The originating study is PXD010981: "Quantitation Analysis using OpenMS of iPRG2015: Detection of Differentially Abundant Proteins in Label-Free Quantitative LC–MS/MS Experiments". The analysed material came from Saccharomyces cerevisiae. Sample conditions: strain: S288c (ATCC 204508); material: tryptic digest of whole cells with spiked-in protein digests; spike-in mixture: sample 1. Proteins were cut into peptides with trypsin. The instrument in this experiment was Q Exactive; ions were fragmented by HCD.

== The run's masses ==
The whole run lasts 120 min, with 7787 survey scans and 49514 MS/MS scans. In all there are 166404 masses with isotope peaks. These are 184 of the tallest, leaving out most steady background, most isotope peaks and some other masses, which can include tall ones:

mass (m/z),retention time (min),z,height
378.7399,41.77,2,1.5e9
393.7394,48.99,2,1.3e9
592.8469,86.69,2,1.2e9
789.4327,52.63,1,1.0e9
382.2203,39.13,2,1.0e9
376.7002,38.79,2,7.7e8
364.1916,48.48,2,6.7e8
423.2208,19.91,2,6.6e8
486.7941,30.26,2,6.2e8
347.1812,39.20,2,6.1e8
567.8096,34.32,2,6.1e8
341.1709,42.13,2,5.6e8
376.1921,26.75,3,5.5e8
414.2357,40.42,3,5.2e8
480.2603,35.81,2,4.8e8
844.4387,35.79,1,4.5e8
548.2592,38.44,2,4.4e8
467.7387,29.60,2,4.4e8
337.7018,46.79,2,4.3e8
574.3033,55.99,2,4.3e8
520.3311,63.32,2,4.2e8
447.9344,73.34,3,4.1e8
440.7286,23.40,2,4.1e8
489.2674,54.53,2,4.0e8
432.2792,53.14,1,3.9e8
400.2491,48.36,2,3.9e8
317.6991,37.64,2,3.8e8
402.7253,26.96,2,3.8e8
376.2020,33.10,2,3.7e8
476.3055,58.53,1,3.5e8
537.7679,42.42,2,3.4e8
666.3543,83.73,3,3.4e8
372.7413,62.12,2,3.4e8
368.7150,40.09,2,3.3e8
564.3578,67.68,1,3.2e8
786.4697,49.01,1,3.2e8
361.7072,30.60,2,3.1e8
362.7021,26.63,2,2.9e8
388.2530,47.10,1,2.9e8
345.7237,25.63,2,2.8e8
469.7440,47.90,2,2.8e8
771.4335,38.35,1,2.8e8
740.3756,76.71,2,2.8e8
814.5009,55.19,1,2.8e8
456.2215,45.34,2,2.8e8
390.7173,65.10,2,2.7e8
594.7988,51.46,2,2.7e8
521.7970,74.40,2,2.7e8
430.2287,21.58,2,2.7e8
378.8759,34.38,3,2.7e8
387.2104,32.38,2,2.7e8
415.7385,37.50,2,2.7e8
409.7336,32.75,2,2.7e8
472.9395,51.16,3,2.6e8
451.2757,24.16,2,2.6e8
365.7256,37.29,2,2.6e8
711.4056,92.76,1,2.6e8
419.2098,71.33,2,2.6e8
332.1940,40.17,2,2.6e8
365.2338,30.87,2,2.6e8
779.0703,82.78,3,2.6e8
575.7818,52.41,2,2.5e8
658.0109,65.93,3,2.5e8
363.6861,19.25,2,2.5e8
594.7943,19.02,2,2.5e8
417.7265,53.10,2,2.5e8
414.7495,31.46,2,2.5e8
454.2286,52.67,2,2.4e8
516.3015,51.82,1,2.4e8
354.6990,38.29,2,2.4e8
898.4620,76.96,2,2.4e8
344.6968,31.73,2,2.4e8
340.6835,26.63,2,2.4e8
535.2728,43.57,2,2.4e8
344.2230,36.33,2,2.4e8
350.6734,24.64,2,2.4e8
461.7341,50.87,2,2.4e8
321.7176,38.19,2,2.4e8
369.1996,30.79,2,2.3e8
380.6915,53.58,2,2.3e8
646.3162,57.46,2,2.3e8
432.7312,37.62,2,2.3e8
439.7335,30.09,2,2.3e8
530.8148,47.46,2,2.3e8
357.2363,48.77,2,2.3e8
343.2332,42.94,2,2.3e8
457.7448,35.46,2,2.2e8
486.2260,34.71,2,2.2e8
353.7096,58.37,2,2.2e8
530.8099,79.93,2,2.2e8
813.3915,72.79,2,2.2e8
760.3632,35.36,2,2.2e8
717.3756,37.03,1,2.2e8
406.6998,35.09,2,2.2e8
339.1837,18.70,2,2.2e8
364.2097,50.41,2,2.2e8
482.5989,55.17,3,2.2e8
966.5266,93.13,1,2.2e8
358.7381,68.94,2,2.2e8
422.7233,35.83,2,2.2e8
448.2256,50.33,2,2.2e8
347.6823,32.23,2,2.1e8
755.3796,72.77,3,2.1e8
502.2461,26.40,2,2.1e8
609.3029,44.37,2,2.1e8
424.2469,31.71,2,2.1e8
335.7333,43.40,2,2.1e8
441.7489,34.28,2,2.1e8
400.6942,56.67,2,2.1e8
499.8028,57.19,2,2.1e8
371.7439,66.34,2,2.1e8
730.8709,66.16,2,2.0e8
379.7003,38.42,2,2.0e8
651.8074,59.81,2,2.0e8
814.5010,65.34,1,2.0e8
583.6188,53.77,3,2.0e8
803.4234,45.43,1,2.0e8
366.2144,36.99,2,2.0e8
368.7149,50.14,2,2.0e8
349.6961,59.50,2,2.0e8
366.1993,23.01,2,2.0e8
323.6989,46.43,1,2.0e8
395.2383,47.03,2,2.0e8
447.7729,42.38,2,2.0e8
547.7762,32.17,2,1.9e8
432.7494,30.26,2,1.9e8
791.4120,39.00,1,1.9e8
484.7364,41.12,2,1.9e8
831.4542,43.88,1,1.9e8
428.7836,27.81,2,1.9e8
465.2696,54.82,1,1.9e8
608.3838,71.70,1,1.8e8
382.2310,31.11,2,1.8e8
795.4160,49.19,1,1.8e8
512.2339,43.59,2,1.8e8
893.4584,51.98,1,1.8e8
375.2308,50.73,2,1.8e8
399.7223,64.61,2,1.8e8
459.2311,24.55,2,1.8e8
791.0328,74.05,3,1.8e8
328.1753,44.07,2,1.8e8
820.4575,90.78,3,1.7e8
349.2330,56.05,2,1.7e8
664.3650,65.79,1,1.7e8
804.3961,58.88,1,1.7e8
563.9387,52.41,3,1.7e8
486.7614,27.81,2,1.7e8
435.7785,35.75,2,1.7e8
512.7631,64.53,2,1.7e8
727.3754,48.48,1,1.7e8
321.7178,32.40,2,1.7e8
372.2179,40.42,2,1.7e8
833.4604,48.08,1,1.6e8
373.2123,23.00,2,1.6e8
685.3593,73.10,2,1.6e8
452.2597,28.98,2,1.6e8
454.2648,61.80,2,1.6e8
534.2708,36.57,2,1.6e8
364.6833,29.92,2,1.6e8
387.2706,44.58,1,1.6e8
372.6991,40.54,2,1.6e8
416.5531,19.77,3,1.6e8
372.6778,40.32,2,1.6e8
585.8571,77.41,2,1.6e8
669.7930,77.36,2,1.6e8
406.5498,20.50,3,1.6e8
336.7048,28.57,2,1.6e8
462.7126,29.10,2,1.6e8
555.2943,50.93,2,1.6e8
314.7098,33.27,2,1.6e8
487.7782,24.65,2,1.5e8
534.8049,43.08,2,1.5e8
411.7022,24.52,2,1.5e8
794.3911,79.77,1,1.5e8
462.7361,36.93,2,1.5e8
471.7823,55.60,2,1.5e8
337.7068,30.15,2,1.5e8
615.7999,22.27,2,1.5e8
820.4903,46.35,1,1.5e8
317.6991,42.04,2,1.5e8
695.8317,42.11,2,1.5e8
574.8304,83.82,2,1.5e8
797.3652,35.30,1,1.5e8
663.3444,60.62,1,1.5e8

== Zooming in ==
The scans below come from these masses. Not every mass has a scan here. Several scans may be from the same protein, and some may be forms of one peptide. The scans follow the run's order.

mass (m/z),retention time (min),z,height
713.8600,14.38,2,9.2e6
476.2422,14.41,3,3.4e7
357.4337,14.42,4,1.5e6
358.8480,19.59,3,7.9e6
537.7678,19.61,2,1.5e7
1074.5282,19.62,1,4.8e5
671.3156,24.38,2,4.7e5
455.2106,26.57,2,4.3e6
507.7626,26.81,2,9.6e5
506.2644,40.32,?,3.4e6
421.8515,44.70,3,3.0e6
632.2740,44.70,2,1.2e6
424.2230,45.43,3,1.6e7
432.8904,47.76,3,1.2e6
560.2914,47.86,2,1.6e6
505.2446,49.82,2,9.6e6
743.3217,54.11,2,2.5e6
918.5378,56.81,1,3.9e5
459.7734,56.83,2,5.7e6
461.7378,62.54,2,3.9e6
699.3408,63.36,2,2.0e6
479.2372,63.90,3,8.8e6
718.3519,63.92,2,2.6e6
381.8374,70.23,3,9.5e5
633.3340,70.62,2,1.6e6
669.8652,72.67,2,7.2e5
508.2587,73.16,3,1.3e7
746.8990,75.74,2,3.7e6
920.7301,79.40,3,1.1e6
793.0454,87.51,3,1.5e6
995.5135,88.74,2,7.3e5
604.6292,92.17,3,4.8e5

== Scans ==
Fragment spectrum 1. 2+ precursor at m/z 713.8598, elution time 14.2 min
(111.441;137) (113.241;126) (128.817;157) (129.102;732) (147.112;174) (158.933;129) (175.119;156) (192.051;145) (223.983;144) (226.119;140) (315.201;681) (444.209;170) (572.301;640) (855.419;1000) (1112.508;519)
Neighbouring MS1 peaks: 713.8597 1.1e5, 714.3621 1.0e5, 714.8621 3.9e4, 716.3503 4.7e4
Suggested sequence: KDEAKPADDAAPAK, probability 90%
Protein: Elongation factor 1-gamma 2 (TEF4, P36008)
Fragment assignments: 129.10 = y1-H2O, 147.11 = y1, 226.12 = b2-H2O, 315.20 = y3, 444.21 = b4, 572.30 = b5, 855.42 = b8, 1112.51 = b11

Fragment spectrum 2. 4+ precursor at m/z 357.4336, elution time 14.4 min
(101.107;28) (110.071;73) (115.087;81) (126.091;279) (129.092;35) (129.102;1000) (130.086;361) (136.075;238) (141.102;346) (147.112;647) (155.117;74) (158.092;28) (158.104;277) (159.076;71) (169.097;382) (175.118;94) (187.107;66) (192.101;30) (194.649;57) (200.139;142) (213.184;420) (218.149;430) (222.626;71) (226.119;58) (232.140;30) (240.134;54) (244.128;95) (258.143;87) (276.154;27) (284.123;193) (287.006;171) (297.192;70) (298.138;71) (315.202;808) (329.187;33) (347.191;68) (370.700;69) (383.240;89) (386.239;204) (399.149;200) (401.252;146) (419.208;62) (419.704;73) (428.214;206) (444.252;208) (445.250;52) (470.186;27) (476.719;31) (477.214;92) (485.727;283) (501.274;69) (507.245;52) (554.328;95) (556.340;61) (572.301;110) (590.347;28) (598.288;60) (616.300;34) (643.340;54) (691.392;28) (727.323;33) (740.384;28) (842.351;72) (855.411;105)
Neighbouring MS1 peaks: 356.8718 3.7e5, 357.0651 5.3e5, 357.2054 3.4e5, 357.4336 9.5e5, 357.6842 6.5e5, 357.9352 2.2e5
The same neutral mass as scan 1, in a different charge state and at about the same time. The peaks in common include scan 1's b5, b8, y1 and y3.
Suggested sequence: KDEAKPADDAAPAK, probability 99%
Protein: Elongation factor 1-gamma 2 (TEF4, P36008)
Fragment assignments: 101.11 = a1, 129.10 = y1-H2O, 130.09 = y1-NH3, 141.10 = PA-CO internal, 147.11 = y1, 158.10 = y3^2+, 169.10 = PA internal, 200.14 = y2-H2O, 218.15 = y2, 226.12 = b2-H2O, 240.13 = AAP internal, 244.13 = b2, 284.12 = PAD internal, 297.19 = y3-H2O, 315.20 = y3, 370.70 = b7^2+, 386.24 = y4, 399.15 = PADD internal, 419.21 = b8-H2O^2+, 428.21 = b8^2+, 470.19 = PADDA internal, 476.72 = b9-H2O^2+, 477.21 = b9-NH3^2+, 485.73 = b9^2+, 572.30 = b5, 855.41 = b8

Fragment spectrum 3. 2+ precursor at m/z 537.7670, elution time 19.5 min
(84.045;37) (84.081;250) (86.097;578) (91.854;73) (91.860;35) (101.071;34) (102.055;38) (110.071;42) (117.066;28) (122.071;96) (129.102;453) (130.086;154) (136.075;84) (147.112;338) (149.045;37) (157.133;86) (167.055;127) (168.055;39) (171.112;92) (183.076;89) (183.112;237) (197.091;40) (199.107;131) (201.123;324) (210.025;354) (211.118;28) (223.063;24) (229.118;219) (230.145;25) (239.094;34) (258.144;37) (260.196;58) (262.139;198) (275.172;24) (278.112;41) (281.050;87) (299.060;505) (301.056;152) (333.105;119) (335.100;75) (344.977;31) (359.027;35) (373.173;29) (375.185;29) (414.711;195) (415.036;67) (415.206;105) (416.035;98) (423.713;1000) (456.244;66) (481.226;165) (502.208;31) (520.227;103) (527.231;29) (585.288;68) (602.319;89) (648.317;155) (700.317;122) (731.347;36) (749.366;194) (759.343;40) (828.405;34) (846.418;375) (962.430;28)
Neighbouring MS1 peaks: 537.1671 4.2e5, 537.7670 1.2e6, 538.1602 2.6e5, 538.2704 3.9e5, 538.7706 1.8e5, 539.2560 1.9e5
Suggested sequence: LDPTKEEDK, probability 99%
Protein: Elongation factor 1-gamma 2 (TEF4, P36008)
Fragment assignments: 84.05 = immonium E-H2O, 84.08 = immonium K-NH3, 86.10 = immonium L/I, 102.06 = immonium E, 129.10 = y1-H2O, 130.09 = y1-NH3, 147.11 = y1, 171.11 = PT-CO internal, 199.11 = PT internal, 201.12 = a2, 229.12 = b2, 258.14 = KE internal, 262.14 = y2, 373.17 = y3-H2O, 375.19 = y6^2+, 414.71 = y7-H2O^2+, 423.71 = y7^2+, 456.24 = PTKE internal, 481.23 = y8^2+, 502.21 = y4-H2O, 520.23 = y4, 585.29 = PTKEE internal, 648.32 = y5, 700.32 = PTKEED internal, 749.37 = y6, 828.41 = y7-H2O, 846.42 = y7

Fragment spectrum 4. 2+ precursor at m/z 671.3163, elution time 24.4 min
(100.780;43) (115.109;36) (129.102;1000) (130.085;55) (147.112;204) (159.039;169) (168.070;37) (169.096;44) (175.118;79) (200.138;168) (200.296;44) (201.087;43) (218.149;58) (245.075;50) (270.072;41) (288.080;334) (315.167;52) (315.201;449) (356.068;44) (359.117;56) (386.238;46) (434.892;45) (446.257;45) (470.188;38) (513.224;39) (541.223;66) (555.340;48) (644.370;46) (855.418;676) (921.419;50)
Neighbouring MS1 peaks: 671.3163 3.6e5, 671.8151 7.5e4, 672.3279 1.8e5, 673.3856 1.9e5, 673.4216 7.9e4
Against scan 1, this peptide measures about 85.09 Da lighter. Recurring here: scan 1's y1 and y3. Moved by the same mass: that scan's b4 to 359.12 (b3 here).
Suggested sequence: [+43.0058]-DEAKPADDAAPAK, probability 90%
Protein: Elongation factor 1-gamma 2 (TEF4, P36008)
Fragment assignments: 129.10 = y1-H2O, 130.09 = y1-NH3, 147.11 = y1, 159.04 = b1, 169.10 = PA internal, 200.14 = y2-H2O, 201.09 = EA internal, 218.15 = y2, 270.07 = b2-H2O, 288.08 = b2, 315.20 = y3, 359.12 = b3, 386.24 = y4, 470.19 = b4-NH3, 541.22 = PADDAA internal, 855.42 = y9

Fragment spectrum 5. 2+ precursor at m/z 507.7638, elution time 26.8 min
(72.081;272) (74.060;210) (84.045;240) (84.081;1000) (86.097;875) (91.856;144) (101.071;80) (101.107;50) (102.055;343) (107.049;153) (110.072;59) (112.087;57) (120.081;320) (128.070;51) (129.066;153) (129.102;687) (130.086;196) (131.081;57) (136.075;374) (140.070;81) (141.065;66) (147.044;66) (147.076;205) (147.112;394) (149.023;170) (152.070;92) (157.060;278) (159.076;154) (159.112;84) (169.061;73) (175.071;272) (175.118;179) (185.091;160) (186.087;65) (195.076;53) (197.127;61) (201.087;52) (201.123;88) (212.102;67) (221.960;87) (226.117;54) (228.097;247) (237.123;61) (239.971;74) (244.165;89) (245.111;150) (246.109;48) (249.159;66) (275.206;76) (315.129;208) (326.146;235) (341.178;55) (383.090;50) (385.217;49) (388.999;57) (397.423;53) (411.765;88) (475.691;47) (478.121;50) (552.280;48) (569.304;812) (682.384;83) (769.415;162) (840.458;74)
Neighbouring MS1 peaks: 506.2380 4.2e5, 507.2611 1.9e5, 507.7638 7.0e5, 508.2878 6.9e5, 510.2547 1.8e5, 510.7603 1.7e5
Suggested sequence: SSASLPNNPK, probability 99%
Protein: DNA polymerase epsilon catalytic subunit A (POL2, P21951)
Fragment assignments: 84.08 = immonium K-NH3, 86.10 = immonium L/I, 101.11 = immonium K, 129.10 = y1-H2O, 130.09 = y1-NH3, 147.08 = a2, 147.11 = y1, 157.06 = b2-H2O, 175.07 = b2, 228.10 = b3-H2O, 244.17 = y2, 246.11 = b3, 315.13 = b4-H2O, 326.15 = PNN internal, 341.18 = y3-NH3, 385.22 = y7^2+, 552.28 = y5-NH3, 569.30 = y5, 682.38 = y6, 769.42 = y7, 840.46 = y8

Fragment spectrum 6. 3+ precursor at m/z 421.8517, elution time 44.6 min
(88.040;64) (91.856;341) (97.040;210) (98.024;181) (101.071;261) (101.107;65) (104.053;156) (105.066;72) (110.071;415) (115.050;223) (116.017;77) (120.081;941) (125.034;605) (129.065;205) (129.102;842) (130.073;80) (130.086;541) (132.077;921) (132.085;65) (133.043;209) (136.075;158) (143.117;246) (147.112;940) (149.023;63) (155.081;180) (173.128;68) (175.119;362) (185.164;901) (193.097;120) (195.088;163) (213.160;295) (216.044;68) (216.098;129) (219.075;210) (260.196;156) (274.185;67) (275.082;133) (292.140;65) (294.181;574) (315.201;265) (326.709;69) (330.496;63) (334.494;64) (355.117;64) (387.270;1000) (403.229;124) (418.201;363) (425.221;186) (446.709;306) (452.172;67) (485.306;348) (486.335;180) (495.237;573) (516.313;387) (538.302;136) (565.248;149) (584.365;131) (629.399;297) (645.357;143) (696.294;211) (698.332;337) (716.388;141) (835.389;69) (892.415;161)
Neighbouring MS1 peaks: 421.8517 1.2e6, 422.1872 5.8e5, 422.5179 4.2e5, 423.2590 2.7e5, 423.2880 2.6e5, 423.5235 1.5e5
Suggested sequence: NC[+57.0215]PGHC[+57.0215]LMFK, probability 99%
Protein: Threonine--tRNA ligase, cytoplasmic (THS1, P04801)
Fragment assignments: 101.11 = immonium K, 104.05 = immonium M, 110.07 = immonium H, 120.08 = immonium F, 129.10 = y1-H2O, 130.09 = y1-NH3, 133.04 = immonium C(cam), 147.11 = y1, 275.08 = b2, 292.14 = PGH internal, 294.18 = y2, 330.50 = y8^3+, 355.12 = b6-NH3^2+, 418.20 = y6^2+, 425.22 = y3, 446.71 = y7^2+, 452.17 = C[+57.0215]PGH internal, 495.24 = y8^2+, 538.30 = y4, 696.29 = PGHC[+57.0215]LM internal, 698.33 = y5, 835.39 = y6, 892.42 = y7

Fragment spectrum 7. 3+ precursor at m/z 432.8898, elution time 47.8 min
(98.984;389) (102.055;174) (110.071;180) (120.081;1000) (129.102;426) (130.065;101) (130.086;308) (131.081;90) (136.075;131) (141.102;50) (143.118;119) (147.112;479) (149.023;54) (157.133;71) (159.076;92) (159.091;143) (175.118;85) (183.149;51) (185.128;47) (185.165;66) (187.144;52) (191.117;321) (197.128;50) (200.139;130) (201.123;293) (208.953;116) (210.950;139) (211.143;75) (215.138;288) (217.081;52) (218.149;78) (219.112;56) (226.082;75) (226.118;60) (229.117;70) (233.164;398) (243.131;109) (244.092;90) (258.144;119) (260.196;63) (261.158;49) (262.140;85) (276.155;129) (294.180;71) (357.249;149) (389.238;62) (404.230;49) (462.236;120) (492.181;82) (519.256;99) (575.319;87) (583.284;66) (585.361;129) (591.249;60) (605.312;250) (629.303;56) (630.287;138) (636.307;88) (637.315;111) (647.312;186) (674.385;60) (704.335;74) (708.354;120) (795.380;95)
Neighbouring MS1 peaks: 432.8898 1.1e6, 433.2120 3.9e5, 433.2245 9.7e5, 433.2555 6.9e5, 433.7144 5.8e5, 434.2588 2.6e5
Suggested sequence: IENEHVIWEK, probability 99%
Protein: LSM2-LSM8 complex subunit LSM8 (LSM8, P47093)
Fragment assignments: 102.06 = immonium E, 110.07 = immonium H, 129.10 = y1-H2O, 130.09 = y1-NH3, 147.11 = y1, 159.09 = immonium W, 215.14 = a2, 243.13 = b2, 258.14 = y2-H2O, 276.16 = y2, 462.24 = y3, 519.26 = y8-NH3^2+, 575.32 = y4, 583.28 = y9-H2O^2+, 674.39 = y5, 704.34 = b6-H2O

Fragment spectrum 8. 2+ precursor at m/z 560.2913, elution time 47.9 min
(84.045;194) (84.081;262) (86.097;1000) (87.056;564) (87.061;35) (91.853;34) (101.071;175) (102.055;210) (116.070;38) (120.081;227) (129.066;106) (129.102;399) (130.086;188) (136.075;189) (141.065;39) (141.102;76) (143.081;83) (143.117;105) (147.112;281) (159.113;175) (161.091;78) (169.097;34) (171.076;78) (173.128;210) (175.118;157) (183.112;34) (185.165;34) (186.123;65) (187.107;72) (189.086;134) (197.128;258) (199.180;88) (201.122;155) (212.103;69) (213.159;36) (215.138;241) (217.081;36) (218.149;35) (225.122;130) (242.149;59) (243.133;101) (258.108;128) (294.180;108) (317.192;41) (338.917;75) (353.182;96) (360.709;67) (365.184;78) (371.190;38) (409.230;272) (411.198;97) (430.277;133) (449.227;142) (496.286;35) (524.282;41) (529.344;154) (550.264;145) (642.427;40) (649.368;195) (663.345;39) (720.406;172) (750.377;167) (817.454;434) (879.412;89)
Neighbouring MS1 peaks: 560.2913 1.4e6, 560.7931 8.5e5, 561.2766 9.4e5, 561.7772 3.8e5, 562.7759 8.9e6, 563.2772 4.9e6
Suggested sequence: TSNPAGGQLFK, probability 99%
Protein: DNA polymerase epsilon catalytic subunit A (POL2, P21951)
Fragment assignments: 84.05 = immonium Q-NH3, 84.08 = immonium K-NH3, 86.10 = immonium L/I, 87.06 = immonium N, 101.07 = immonium Q, 120.08 = immonium F, 129.10 = y1-H2O, 130.09 = y1-NH3, 147.11 = y1, 161.09 = a2, 171.08 = b2-H2O, 189.09 = b2, 294.18 = y2, 360.71 = y7^2+, 409.23 = y8^2+, 411.20 = PAGGQ internal, 524.28 = PAGGQL internal, 649.37 = y6, 720.41 = y7, 817.45 = y8

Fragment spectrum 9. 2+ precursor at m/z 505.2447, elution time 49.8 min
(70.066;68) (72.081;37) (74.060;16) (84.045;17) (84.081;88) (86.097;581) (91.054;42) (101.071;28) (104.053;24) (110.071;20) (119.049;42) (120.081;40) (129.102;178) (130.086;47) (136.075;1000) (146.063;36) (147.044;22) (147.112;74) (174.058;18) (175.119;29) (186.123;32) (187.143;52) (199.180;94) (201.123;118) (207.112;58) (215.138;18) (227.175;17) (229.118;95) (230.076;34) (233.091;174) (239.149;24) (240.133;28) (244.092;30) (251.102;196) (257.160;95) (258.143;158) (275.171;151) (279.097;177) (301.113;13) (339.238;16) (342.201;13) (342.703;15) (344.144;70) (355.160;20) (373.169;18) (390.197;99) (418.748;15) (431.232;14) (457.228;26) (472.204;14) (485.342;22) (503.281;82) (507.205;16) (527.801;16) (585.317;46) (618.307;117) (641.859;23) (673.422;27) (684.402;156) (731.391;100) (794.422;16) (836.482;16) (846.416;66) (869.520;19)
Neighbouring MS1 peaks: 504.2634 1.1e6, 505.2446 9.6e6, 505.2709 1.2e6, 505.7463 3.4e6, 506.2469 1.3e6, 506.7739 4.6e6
Suggested sequence: YDIDIDQK, probability 99%
Protein: Putative glucokinase-2 (EMI2, Q04409)
Fragment assignments: 84.05 = immonium Q-NH3, 84.08 = immonium K-NH3, 86.10 = immonium L/I, 101.07 = immonium Q, 129.10 = y1-H2O, 130.09 = y1-NH3, 136.08 = immonium Y, 147.11 = y1, 201.12 = DI-CO internal, 229.12 = DI internal, 244.09 = DQ internal, 251.10 = a2, 257.16 = y2-H2O, 258.14 = y2-NH3, 275.17 = y2, 279.10 = b2, 342.20 = IDI internal, 344.14 = DID internal, 373.17 = y3-NH3, 390.20 = y3, 457.23 = DIDI internal, 472.20 = DIDQ internal, 503.28 = y4, 507.21 = b4, 618.31 = y5, 731.39 = y6, 846.42 = y7

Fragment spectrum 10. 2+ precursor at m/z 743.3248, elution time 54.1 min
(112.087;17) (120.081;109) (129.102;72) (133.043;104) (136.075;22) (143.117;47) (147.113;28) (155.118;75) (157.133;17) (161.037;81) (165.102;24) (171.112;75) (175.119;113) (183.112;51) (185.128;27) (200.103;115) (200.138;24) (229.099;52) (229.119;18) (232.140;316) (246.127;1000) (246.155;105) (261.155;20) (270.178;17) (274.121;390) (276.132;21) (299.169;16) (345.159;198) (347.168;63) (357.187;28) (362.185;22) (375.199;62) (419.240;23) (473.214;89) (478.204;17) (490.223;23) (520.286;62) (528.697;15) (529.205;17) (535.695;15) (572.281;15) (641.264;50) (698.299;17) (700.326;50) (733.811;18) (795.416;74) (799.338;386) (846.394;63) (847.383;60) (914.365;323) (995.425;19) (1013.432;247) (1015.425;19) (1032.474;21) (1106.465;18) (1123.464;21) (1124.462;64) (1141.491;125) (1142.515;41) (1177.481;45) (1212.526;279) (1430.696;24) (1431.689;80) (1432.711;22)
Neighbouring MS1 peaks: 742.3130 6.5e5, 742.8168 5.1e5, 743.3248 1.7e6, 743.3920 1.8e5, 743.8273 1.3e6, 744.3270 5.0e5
Suggested sequence: C[+57.0215]IAQVDGTYMDGR, probability 99%
Protein: General negative regulator of transcription subunit 4 (MOT2, P34909)
Fragment assignments: 112.09 = immonium R-NH3, 133.04 = a1, 136.08 = immonium Y, 157.13 = IA-CO internal, 175.12 = y1, 185.13 = IA internal, 200.10 = AQ internal, 232.14 = y2, 246.13 = a2, 274.12 = b2, 299.17 = AQV internal, 345.16 = b3, 347.17 = y3, 473.21 = b4, 478.20 = y4, 572.28 = b5, 641.26 = y5, 799.34 = y7, 914.37 = y8, 995.43 = y9-H2O, 1013.43 = y9, 1124.46 = y10-NH3, 1141.49 = y10, 1212.53 = y11

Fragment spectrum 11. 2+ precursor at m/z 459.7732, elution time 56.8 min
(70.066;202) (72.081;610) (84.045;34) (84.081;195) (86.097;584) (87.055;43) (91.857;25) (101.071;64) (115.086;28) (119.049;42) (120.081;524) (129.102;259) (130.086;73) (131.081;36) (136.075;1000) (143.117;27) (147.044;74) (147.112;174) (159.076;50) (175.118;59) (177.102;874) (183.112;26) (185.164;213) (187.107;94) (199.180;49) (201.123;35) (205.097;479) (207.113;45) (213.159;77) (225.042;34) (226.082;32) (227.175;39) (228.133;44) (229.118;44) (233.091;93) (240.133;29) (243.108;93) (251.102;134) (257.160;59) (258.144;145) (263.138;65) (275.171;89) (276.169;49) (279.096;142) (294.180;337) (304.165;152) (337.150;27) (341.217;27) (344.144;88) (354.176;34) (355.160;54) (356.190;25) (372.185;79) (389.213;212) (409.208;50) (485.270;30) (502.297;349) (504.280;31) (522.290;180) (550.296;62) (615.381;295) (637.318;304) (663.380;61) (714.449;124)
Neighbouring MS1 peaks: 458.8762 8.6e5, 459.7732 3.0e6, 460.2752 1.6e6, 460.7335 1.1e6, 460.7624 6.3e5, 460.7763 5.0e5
Suggested sequence: GFVIINQK, probability 99%
Protein: T-complex protein 1 subunit zeta (CCT6, P39079)
Fragment assignments: 72.08 = immonium V, 84.05 = immonium Q-NH3, 84.08 = immonium K-NH3, 86.10 = immonium L/I, 87.06 = immonium N, 101.07 = immonium Q, 120.08 = immonium F, 129.10 = y1-H2O, 130.09 = y1-NH3, 147.11 = y1, 177.10 = a2, 185.16 = VI-CO internal, 199.18 = II-CO internal, 205.10 = b2, 213.16 = VI internal, 227.18 = II internal, 228.13 = IN internal, 243.11 = NQ internal, 257.16 = y2-H2O, 258.14 = y2-NH3, 275.17 = y2, 276.17 = a3, 304.17 = b3, 341.22 = IIN internal, 356.19 = INQ internal, 372.19 = y3-NH3, 389.21 = y3, 485.27 = y4-NH3, 502.30 = y4, 615.38 = y5, 714.45 = y6

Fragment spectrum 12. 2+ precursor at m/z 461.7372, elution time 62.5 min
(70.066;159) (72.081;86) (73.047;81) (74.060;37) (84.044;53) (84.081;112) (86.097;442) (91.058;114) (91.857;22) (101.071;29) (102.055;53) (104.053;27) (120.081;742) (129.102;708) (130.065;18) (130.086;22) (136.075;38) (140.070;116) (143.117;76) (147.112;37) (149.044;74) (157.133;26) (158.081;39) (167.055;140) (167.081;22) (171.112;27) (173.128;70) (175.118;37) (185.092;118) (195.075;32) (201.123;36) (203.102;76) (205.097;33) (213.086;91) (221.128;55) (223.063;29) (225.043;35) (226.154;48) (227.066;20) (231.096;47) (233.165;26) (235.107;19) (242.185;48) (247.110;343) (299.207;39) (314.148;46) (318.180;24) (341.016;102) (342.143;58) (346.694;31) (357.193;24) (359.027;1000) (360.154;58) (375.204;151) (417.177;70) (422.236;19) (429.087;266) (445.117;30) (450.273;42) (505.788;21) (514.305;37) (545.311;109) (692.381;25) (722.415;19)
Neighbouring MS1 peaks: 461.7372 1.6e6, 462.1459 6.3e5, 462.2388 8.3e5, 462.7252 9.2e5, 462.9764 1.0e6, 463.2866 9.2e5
Suggested sequence: ETFGLKPM, probability 95%
Protein: Threonine--tRNA ligase, cytoplasmic (THS1, P04801)
Fragment assignments: 70.07 = immonium P, 74.06 = immonium T, 84.04 = immonium E-H2O, 84.08 = immonium K-NH3, 86.10 = immonium L/I, 102.06 = a1, 104.05 = immonium M, 120.08 = immonium F, 203.10 = a2, 213.09 = b2-H2O, 231.10 = b2, 247.11 = y2, 299.21 = GLK internal, 318.18 = FGL internal, 346.69 = y6^2+, 357.19 = y3-H2O, 360.15 = b3-H2O, 375.20 = y3, 417.18 = b4-H2O, 545.31 = y5, 692.38 = y6

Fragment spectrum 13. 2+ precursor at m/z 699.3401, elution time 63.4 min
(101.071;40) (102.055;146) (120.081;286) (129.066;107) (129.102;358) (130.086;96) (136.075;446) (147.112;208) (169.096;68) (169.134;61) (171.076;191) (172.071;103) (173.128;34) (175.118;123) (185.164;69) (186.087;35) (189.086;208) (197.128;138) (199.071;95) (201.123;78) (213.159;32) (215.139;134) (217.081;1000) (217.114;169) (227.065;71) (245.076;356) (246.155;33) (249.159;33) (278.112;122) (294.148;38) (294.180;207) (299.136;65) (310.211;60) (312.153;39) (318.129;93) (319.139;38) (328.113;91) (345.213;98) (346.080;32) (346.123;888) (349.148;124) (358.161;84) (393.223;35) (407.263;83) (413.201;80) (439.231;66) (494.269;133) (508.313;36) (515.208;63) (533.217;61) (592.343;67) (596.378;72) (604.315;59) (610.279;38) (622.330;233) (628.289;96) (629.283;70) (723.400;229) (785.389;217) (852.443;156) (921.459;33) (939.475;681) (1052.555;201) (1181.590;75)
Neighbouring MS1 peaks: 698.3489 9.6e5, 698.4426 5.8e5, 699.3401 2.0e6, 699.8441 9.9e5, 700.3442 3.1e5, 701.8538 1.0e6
Suggested sequence: TDEISETNTIFK, probability 99%
Protein: Histone chaperone RTT106 (RTT106, P40161)
Fragment assignments: 102.06 = immonium E, 120.08 = immonium F, 129.10 = y1-H2O, 130.09 = y1-NH3, 147.11 = y1, 173.13 = IS-CO internal, 189.09 = a2, 197.13 = TI-H2O internal, 199.07 = b2-H2O, 201.12 = IS internal, 215.14 = TI internal, 217.08 = b2, 227.07 = DE-H2O internal, 245.08 = DE internal, 294.18 = y2, 318.13 = a3, 328.11 = b3-H2O, 346.12 = b3, 358.16 = DEI internal, 407.26 = y3, 508.31 = y4, 723.40 = y6, 852.44 = y7, 921.46 = y8-H2O, 939.48 = y8, 1052.56 = y9, 1181.59 = y10

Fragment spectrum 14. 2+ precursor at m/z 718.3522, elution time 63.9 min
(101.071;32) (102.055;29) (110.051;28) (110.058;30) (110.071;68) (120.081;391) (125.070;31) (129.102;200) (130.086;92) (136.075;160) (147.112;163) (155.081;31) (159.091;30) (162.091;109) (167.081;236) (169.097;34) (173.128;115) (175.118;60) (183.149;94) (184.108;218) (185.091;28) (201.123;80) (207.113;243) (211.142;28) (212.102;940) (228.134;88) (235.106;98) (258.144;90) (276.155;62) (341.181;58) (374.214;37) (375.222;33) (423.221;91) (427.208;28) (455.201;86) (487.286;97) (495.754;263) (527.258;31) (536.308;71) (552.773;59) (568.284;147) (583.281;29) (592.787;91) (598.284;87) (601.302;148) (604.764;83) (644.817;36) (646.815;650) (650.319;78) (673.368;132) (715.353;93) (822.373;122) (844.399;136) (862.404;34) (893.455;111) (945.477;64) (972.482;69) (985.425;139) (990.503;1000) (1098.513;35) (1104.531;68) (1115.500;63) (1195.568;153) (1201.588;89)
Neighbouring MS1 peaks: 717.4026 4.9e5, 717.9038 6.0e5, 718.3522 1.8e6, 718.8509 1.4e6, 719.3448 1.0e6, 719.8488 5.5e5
Suggested sequence: FSPNPGYHLFEK, probability 99%
Protein: Putative glucokinase-2 (EMI2, Q04409)
Fragment assignments: 102.06 = immonium E, 110.07 = immonium H, 120.08 = immonium F, 129.10 = y1-H2O, 130.09 = y1-NH3, 136.08 = immonium Y, 147.11 = y1, 155.08 = PG internal, 167.08 = SP-H2O internal, 184.11 = PN-CO internal, 185.09 = SP internal, 207.11 = a2, 212.10 = PN internal, 235.11 = b2, 258.14 = y2-H2O, 276.16 = y2, 423.22 = y3, 455.20 = PGYH internal, 495.75 = y8^2+, 527.26 = HLFE internal, 536.31 = y4, 552.77 = y9^2+, 568.28 = PGYHL internal, 592.79 = y10-NH3^2+, 601.30 = y10^2+, 644.82 = y11^2+, 673.37 = y5, 715.35 = PGYHLF internal, 893.46 = y7, 972.48 = y8-H2O, 990.50 = y8, 1104.53 = y9, 1201.59 = y10

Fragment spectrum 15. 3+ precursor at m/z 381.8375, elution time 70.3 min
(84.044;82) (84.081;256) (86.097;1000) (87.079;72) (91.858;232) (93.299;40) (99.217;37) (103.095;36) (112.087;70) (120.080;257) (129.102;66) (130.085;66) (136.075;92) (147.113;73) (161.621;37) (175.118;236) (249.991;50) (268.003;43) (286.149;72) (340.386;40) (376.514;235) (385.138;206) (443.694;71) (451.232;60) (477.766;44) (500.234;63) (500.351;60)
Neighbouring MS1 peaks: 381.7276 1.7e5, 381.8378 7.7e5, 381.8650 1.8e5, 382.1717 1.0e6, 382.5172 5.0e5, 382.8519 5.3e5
Suggested sequence: no peptide assigned

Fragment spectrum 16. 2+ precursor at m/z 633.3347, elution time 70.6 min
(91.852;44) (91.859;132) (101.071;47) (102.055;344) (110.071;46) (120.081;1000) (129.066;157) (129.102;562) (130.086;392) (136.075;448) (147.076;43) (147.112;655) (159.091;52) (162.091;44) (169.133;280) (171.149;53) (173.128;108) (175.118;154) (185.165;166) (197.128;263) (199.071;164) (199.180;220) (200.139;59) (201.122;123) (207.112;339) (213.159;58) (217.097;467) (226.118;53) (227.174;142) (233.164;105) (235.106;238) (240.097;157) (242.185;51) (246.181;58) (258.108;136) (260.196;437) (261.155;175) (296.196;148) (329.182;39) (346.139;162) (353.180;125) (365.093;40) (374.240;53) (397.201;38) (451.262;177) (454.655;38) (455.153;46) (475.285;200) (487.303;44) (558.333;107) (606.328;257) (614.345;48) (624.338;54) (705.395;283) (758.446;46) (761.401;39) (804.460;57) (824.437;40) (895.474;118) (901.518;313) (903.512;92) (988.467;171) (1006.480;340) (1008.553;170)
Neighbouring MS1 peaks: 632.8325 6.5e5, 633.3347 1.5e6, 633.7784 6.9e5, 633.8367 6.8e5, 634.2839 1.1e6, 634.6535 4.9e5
Suggested sequence: FSEPVVMTLNK as its M+1 isotope, probability 99%
Protein: Histone chaperone RTT106 (RTT106, P40161)
Fragment assignments: 102.06 = immonium E, 120.08 = immonium F, 129.10 = y1-H2O, 130.09 = y1-NH3, 147.11 = y1, 169.13 = PV-CO internal, 197.13 = PV internal, 207.11 = a2, 217.10 = b2-H2O, 235.11 = b2, 261.16 = y2, 296.20 = PVV internal, 329.18 = TLN internal, 346.14 = b3-H2O, 374.24 = y3, 451.26 = y8^2+, 475.29 = y4, 606.33 = y5, 705.40 = y6, 804.46 = y7, 901.52 = y8

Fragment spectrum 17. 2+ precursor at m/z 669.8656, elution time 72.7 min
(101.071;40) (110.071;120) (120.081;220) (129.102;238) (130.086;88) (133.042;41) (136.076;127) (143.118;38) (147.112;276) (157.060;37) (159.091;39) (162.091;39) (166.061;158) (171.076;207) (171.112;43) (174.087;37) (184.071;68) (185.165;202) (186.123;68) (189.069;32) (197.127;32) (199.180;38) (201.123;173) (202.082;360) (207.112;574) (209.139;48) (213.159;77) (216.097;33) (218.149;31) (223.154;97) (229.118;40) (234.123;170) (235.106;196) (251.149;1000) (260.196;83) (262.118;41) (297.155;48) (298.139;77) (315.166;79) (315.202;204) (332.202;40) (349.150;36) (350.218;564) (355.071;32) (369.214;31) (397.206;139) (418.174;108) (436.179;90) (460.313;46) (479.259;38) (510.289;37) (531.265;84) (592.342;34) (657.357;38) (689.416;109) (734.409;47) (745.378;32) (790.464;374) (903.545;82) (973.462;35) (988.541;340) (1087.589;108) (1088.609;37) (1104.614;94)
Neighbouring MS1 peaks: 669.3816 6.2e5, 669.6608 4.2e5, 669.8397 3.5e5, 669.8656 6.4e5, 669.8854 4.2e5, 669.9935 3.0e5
Suggested sequence: SFNSITTQSLLK, probability 99%
Protein: DASH complex subunit DUO1 (DUO1, P53168)
Fragment assignments: 101.07 = immonium Q, 120.08 = immonium F, 129.10 = y1-H2O, 130.09 = y1-NH3, 147.11 = y1, 207.11 = a2, 235.11 = b2, 260.20 = y2, 297.16 = NSI-H2O internal, 315.17 = NSI internal, 349.15 = b3, 418.17 = b4-H2O, 436.18 = b4, 460.31 = y4, 689.42 = y6, 790.46 = y7, 903.55 = y8, 1087.59 = y10-NH3, 1104.61 = y10

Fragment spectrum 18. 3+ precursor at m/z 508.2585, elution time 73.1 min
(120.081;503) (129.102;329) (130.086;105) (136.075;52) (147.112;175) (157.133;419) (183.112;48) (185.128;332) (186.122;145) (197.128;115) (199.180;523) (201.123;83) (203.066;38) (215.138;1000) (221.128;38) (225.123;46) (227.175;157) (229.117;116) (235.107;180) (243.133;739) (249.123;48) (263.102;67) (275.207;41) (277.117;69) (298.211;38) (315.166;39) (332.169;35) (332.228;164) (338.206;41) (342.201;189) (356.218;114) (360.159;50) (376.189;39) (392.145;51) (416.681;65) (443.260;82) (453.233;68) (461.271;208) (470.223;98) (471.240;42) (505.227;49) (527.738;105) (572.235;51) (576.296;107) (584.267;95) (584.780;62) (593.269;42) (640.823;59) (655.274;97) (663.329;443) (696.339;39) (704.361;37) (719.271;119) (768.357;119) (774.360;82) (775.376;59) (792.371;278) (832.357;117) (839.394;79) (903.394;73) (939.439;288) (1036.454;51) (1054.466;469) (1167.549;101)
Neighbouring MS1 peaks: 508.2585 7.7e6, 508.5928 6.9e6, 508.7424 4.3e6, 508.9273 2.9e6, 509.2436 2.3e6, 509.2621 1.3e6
Suggested sequence: LELLDFESDEGKK, probability 99%
Protein: Threonine--tRNA ligase, cytoplasmic (THS1, P04801)
Fragment assignments: 120.08 = immonium F, 129.10 = y1-H2O, 130.09 = y1-NH3, 147.11 = y1, 186.12 = GK internal, 199.18 = LL-CO internal, 201.12 = LD-CO internal, 203.07 = SD internal, 215.14 = a2, 225.12 = b2-H2O, 227.18 = LL internal, 229.12 = LD internal, 235.11 = DF-CO internal, 243.13 = b2, 249.12 = FE-CO internal, 263.10 = DF internal, 275.21 = y2, 277.12 = FE internal, 315.17 = EGK internal, 332.17 = y6^2+, 332.23 = y3, 338.21 = b3-H2O, 342.20 = LLD internal, 356.22 = b3, 392.15 = DFE internal, 443.26 = y4-H2O, 461.27 = y4, 470.22 = y8^2+, 505.23 = LDFE internal, 527.74 = y9^2+, 576.30 = y5, 640.82 = y11^2+, 663.33 = y6, 696.34 = y12-H2O^2+, 774.36 = y7-H2O, 792.37 = y7, 939.44 = y8, 1036.45 = y9-H2O, 1054.47 = y9, 1167.55 = y10

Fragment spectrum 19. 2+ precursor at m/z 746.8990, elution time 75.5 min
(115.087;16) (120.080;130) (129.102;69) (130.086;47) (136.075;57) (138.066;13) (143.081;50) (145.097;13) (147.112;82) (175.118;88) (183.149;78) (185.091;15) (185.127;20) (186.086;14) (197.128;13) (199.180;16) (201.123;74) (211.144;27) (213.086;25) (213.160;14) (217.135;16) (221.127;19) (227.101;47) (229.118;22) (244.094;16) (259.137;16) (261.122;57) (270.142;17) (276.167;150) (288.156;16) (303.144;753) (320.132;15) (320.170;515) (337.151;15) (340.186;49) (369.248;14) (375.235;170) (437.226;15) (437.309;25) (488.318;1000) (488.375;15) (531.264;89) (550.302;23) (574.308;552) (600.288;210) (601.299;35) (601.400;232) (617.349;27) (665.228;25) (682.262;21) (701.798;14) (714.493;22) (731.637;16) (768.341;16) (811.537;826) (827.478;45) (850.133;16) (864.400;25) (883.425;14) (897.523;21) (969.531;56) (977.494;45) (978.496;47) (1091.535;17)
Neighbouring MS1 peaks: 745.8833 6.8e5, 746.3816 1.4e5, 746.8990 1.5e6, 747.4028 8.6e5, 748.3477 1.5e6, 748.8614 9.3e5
Suggested sequence: unidentified

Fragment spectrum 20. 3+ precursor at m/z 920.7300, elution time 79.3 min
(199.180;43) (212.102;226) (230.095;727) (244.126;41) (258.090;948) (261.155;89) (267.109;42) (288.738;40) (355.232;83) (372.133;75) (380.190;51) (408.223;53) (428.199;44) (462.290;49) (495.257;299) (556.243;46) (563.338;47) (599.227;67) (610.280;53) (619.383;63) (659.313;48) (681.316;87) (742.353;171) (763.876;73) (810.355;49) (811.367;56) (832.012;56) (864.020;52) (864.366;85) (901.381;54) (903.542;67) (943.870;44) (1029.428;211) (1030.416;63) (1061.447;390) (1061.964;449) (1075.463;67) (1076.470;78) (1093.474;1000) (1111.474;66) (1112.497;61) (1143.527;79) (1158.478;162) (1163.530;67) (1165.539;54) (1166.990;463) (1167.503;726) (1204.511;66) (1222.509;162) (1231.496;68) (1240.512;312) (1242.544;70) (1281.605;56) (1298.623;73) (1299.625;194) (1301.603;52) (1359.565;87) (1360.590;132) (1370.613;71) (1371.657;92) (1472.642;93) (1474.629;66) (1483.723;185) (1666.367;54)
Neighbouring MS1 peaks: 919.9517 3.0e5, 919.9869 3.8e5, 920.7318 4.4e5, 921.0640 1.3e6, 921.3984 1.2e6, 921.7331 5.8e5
Suggested sequence: GLPC[+57.0215]PNPNC[+57.0215]MFLHEPGEEADSFNK, probability 99%
Protein: General negative regulator of transcription subunit 4 (MOT2, P34909)
Fragment assignments: 244.13 = y2-NH3, 261.16 = y2, 372.13 = C[+57.0215]PN internal, 380.19 = LHE internal, 408.22 = y3, 428.20 = b4, 495.26 = y4, 599.23 = PGEEAD internal, 610.28 = y5, 681.32 = y6, 810.36 = y7, 1061.45 = y18^2+, 1075.46 = y10-H2O, 1076.47 = y10-NH3, 1093.47 = y10, 1158.48 = y20-NH3^2+, 1166.99 = y20^2+, 1204.51 = y11-H2O, 1222.51 = y11, 1359.57 = y12, 1472.64 = y13

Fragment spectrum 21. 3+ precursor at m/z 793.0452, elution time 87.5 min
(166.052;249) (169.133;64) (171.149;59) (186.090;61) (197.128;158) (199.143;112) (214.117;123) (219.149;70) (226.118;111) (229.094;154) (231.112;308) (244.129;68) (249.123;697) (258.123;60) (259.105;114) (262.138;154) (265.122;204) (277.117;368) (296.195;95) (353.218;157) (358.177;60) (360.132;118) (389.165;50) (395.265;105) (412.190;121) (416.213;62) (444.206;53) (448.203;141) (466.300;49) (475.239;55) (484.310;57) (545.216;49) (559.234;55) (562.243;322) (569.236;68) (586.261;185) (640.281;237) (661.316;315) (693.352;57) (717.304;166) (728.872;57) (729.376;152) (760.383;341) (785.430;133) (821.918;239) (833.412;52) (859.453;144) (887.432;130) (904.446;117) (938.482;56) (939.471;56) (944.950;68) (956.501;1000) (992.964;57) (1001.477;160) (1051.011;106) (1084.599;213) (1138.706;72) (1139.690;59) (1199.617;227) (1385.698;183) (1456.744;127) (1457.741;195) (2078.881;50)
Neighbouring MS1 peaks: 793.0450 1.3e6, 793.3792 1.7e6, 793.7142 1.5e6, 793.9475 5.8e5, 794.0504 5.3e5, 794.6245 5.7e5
Suggested sequence: EFVNNMWAWDKPVVVNGEDK, probability 99%
Protein: Elongation factor 1-gamma 2 (TEF4, P36008)
Fragment assignments: 169.13 = PV-CO internal, 171.15 = VV-CO internal, 197.13 = PV internal, 199.14 = VV internal, 214.12 = VN internal, 229.09 = NN internal, 244.13 = y2-H2O, 249.12 = a2, 258.12 = WA internal, 259.11 = b2-H2O, 262.14 = y2, 277.12 = b2, 296.20 = PVV internal, 358.18 = b3-H2O, 360.13 = NNM internal, 389.17 = MWA internal, 395.27 = PVVV internal, 448.20 = y4, 545.22 = y5-NH3, 562.24 = y5, 586.26 = b5-H2O, 661.32 = y6, 693.35 = y12^2+, 717.30 = b6-H2O, 728.87 = y13^2+, 760.38 = y7, 821.92 = y14^2+, 859.45 = y8, 887.43 = y15^2+, 938.48 = y9-H2O, 939.47 = y9-NH3, 956.50 = y9, 992.96 = y17-NH3^2+, 1001.48 = y17^2+, 1051.01 = y18^2+, 1084.60 = y10, 1199.62 = y11, 1385.70 = y12, 1456.74 = y13, 1457.74 = y13 M+1

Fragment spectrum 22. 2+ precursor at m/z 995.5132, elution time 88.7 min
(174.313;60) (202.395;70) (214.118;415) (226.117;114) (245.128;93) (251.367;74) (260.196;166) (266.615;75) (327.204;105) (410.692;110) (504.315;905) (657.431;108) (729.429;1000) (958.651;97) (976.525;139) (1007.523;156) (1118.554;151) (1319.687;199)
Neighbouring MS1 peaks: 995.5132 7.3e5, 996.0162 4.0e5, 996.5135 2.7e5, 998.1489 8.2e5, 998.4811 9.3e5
Suggested sequence: VNLSQEALQYDPQPFLK, probability 90%
Protein: Pre-mRNA-splicing factor SNU114 (SNU114, P36048)
Fragment assignments: 214.12 = b2, 226.12 = PQ internal, 245.13 = PF internal, 260.20 = y2, 327.20 = b3, 504.32 = y4, 729.43 = y6, 1007.52 = y8, 1118.55 = y9-NH3, 1319.69 = y11

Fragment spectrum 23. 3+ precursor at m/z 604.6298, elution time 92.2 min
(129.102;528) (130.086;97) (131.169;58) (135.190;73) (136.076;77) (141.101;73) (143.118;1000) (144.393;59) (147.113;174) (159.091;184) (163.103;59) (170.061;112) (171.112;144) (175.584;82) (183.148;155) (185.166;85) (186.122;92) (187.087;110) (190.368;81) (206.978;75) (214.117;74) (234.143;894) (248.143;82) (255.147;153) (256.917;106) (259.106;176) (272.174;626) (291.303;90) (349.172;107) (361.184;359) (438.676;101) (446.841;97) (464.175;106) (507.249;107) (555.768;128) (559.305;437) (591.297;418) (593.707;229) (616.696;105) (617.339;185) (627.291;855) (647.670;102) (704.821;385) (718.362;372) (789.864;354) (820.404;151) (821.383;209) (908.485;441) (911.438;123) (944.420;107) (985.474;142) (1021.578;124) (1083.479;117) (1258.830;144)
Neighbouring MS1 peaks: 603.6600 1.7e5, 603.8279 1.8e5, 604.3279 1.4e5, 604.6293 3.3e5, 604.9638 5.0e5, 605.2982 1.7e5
Suggested sequence: no confident match

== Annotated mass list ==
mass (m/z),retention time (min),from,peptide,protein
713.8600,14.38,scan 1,KDEAKPADDAAPAK,TEF4
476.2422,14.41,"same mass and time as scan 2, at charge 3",KDEAKPADDAAPAK,TEF4
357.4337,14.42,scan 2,KDEAKPADDAAPAK,TEF4
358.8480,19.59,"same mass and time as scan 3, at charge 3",LDPTKEEDK,TEF4
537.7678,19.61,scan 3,LDPTKEEDK,TEF4
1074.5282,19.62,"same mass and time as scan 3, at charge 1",LDPTKEEDK,TEF4
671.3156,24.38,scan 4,[+43.0058]-DEAKPADDAAPAK,TEF4
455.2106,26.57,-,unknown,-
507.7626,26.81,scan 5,SSASLPNNPK,POL2
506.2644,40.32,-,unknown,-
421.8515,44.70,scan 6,NC[+57.0215]PGHC[+57.0215]LMFK,THS1
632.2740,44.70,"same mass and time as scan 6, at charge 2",NC[+57.0215]PGHC[+57.0215]LMFK,THS1
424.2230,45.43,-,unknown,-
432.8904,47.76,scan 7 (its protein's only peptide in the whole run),IENEHVIWEK,LSM8 (rests on one peptide)
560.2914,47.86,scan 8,TSNPAGGQLFK,POL2
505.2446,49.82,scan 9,YDIDIDQK,EMI2
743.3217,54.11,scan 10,C[+57.0215]IAQVDGTYMDGR,MOT2
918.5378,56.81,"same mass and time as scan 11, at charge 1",GFVIINQK,CCT6
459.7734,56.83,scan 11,GFVIINQK,CCT6
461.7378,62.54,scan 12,ETFGLKPM,THS1
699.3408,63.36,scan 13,TDEISETNTIFK,RTT106
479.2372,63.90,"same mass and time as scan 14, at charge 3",FSPNPGYHLFEK,EMI2
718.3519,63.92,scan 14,FSPNPGYHLFEK,EMI2
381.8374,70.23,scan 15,unknown,-
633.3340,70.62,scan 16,FSEPVVMTLNK as its M+1 isotope,RTT106
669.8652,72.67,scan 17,SFNSITTQSLLK,DUO1
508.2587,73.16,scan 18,LELLDFESDEGKK,THS1
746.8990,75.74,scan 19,unknown,-
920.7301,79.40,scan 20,GLPC[+57.0215]PNPNC[+57.0215]MFLHEPGEEADSFNK,MOT2
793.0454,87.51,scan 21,EFVNNMWAWDKPVVVNGEDK,TEF4
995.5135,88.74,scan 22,VNLSQEALQYDPQPFLK,SNU114
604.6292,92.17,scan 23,unknown,-

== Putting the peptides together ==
- Scans 1, 2, 3, 4 and 21: 4 peptides of Elongation factor 1-gamma 2 (TEF4, P36008). These scans cover residues 236-249 and 375-403 of its 412 residues.
- Scans 5 and 8: 2 peptides of DNA polymerase epsilon catalytic subunit A (POL2, P21951). These scans cover residues 1379-1399 of its 2222 residues.
- Scans 6, 12 and 18: 3 peptides of Threonine--tRNA ligase, cytoplasmic (THS1, P04801). These scans cover residues 135-147 and 411-428 of its 734 residues.
- Scans 9 and 14: 2 peptides of Putative glucokinase-2 (EMI2, Q04409). These scans cover residues 305-324 of its 500 residues.
- Scans 10 and 20: 2 peptides of General negative regulator of transcription subunit 4 (MOT2, P34909). These scans cover residues 211-223 and 241-264 of its 587 residues.
- Scans 13 and 16: 2 peptides of Histone chaperone RTT106 (RTT106, P40161). These scans cover residues 64-75 and 152-162 of its 455 residues.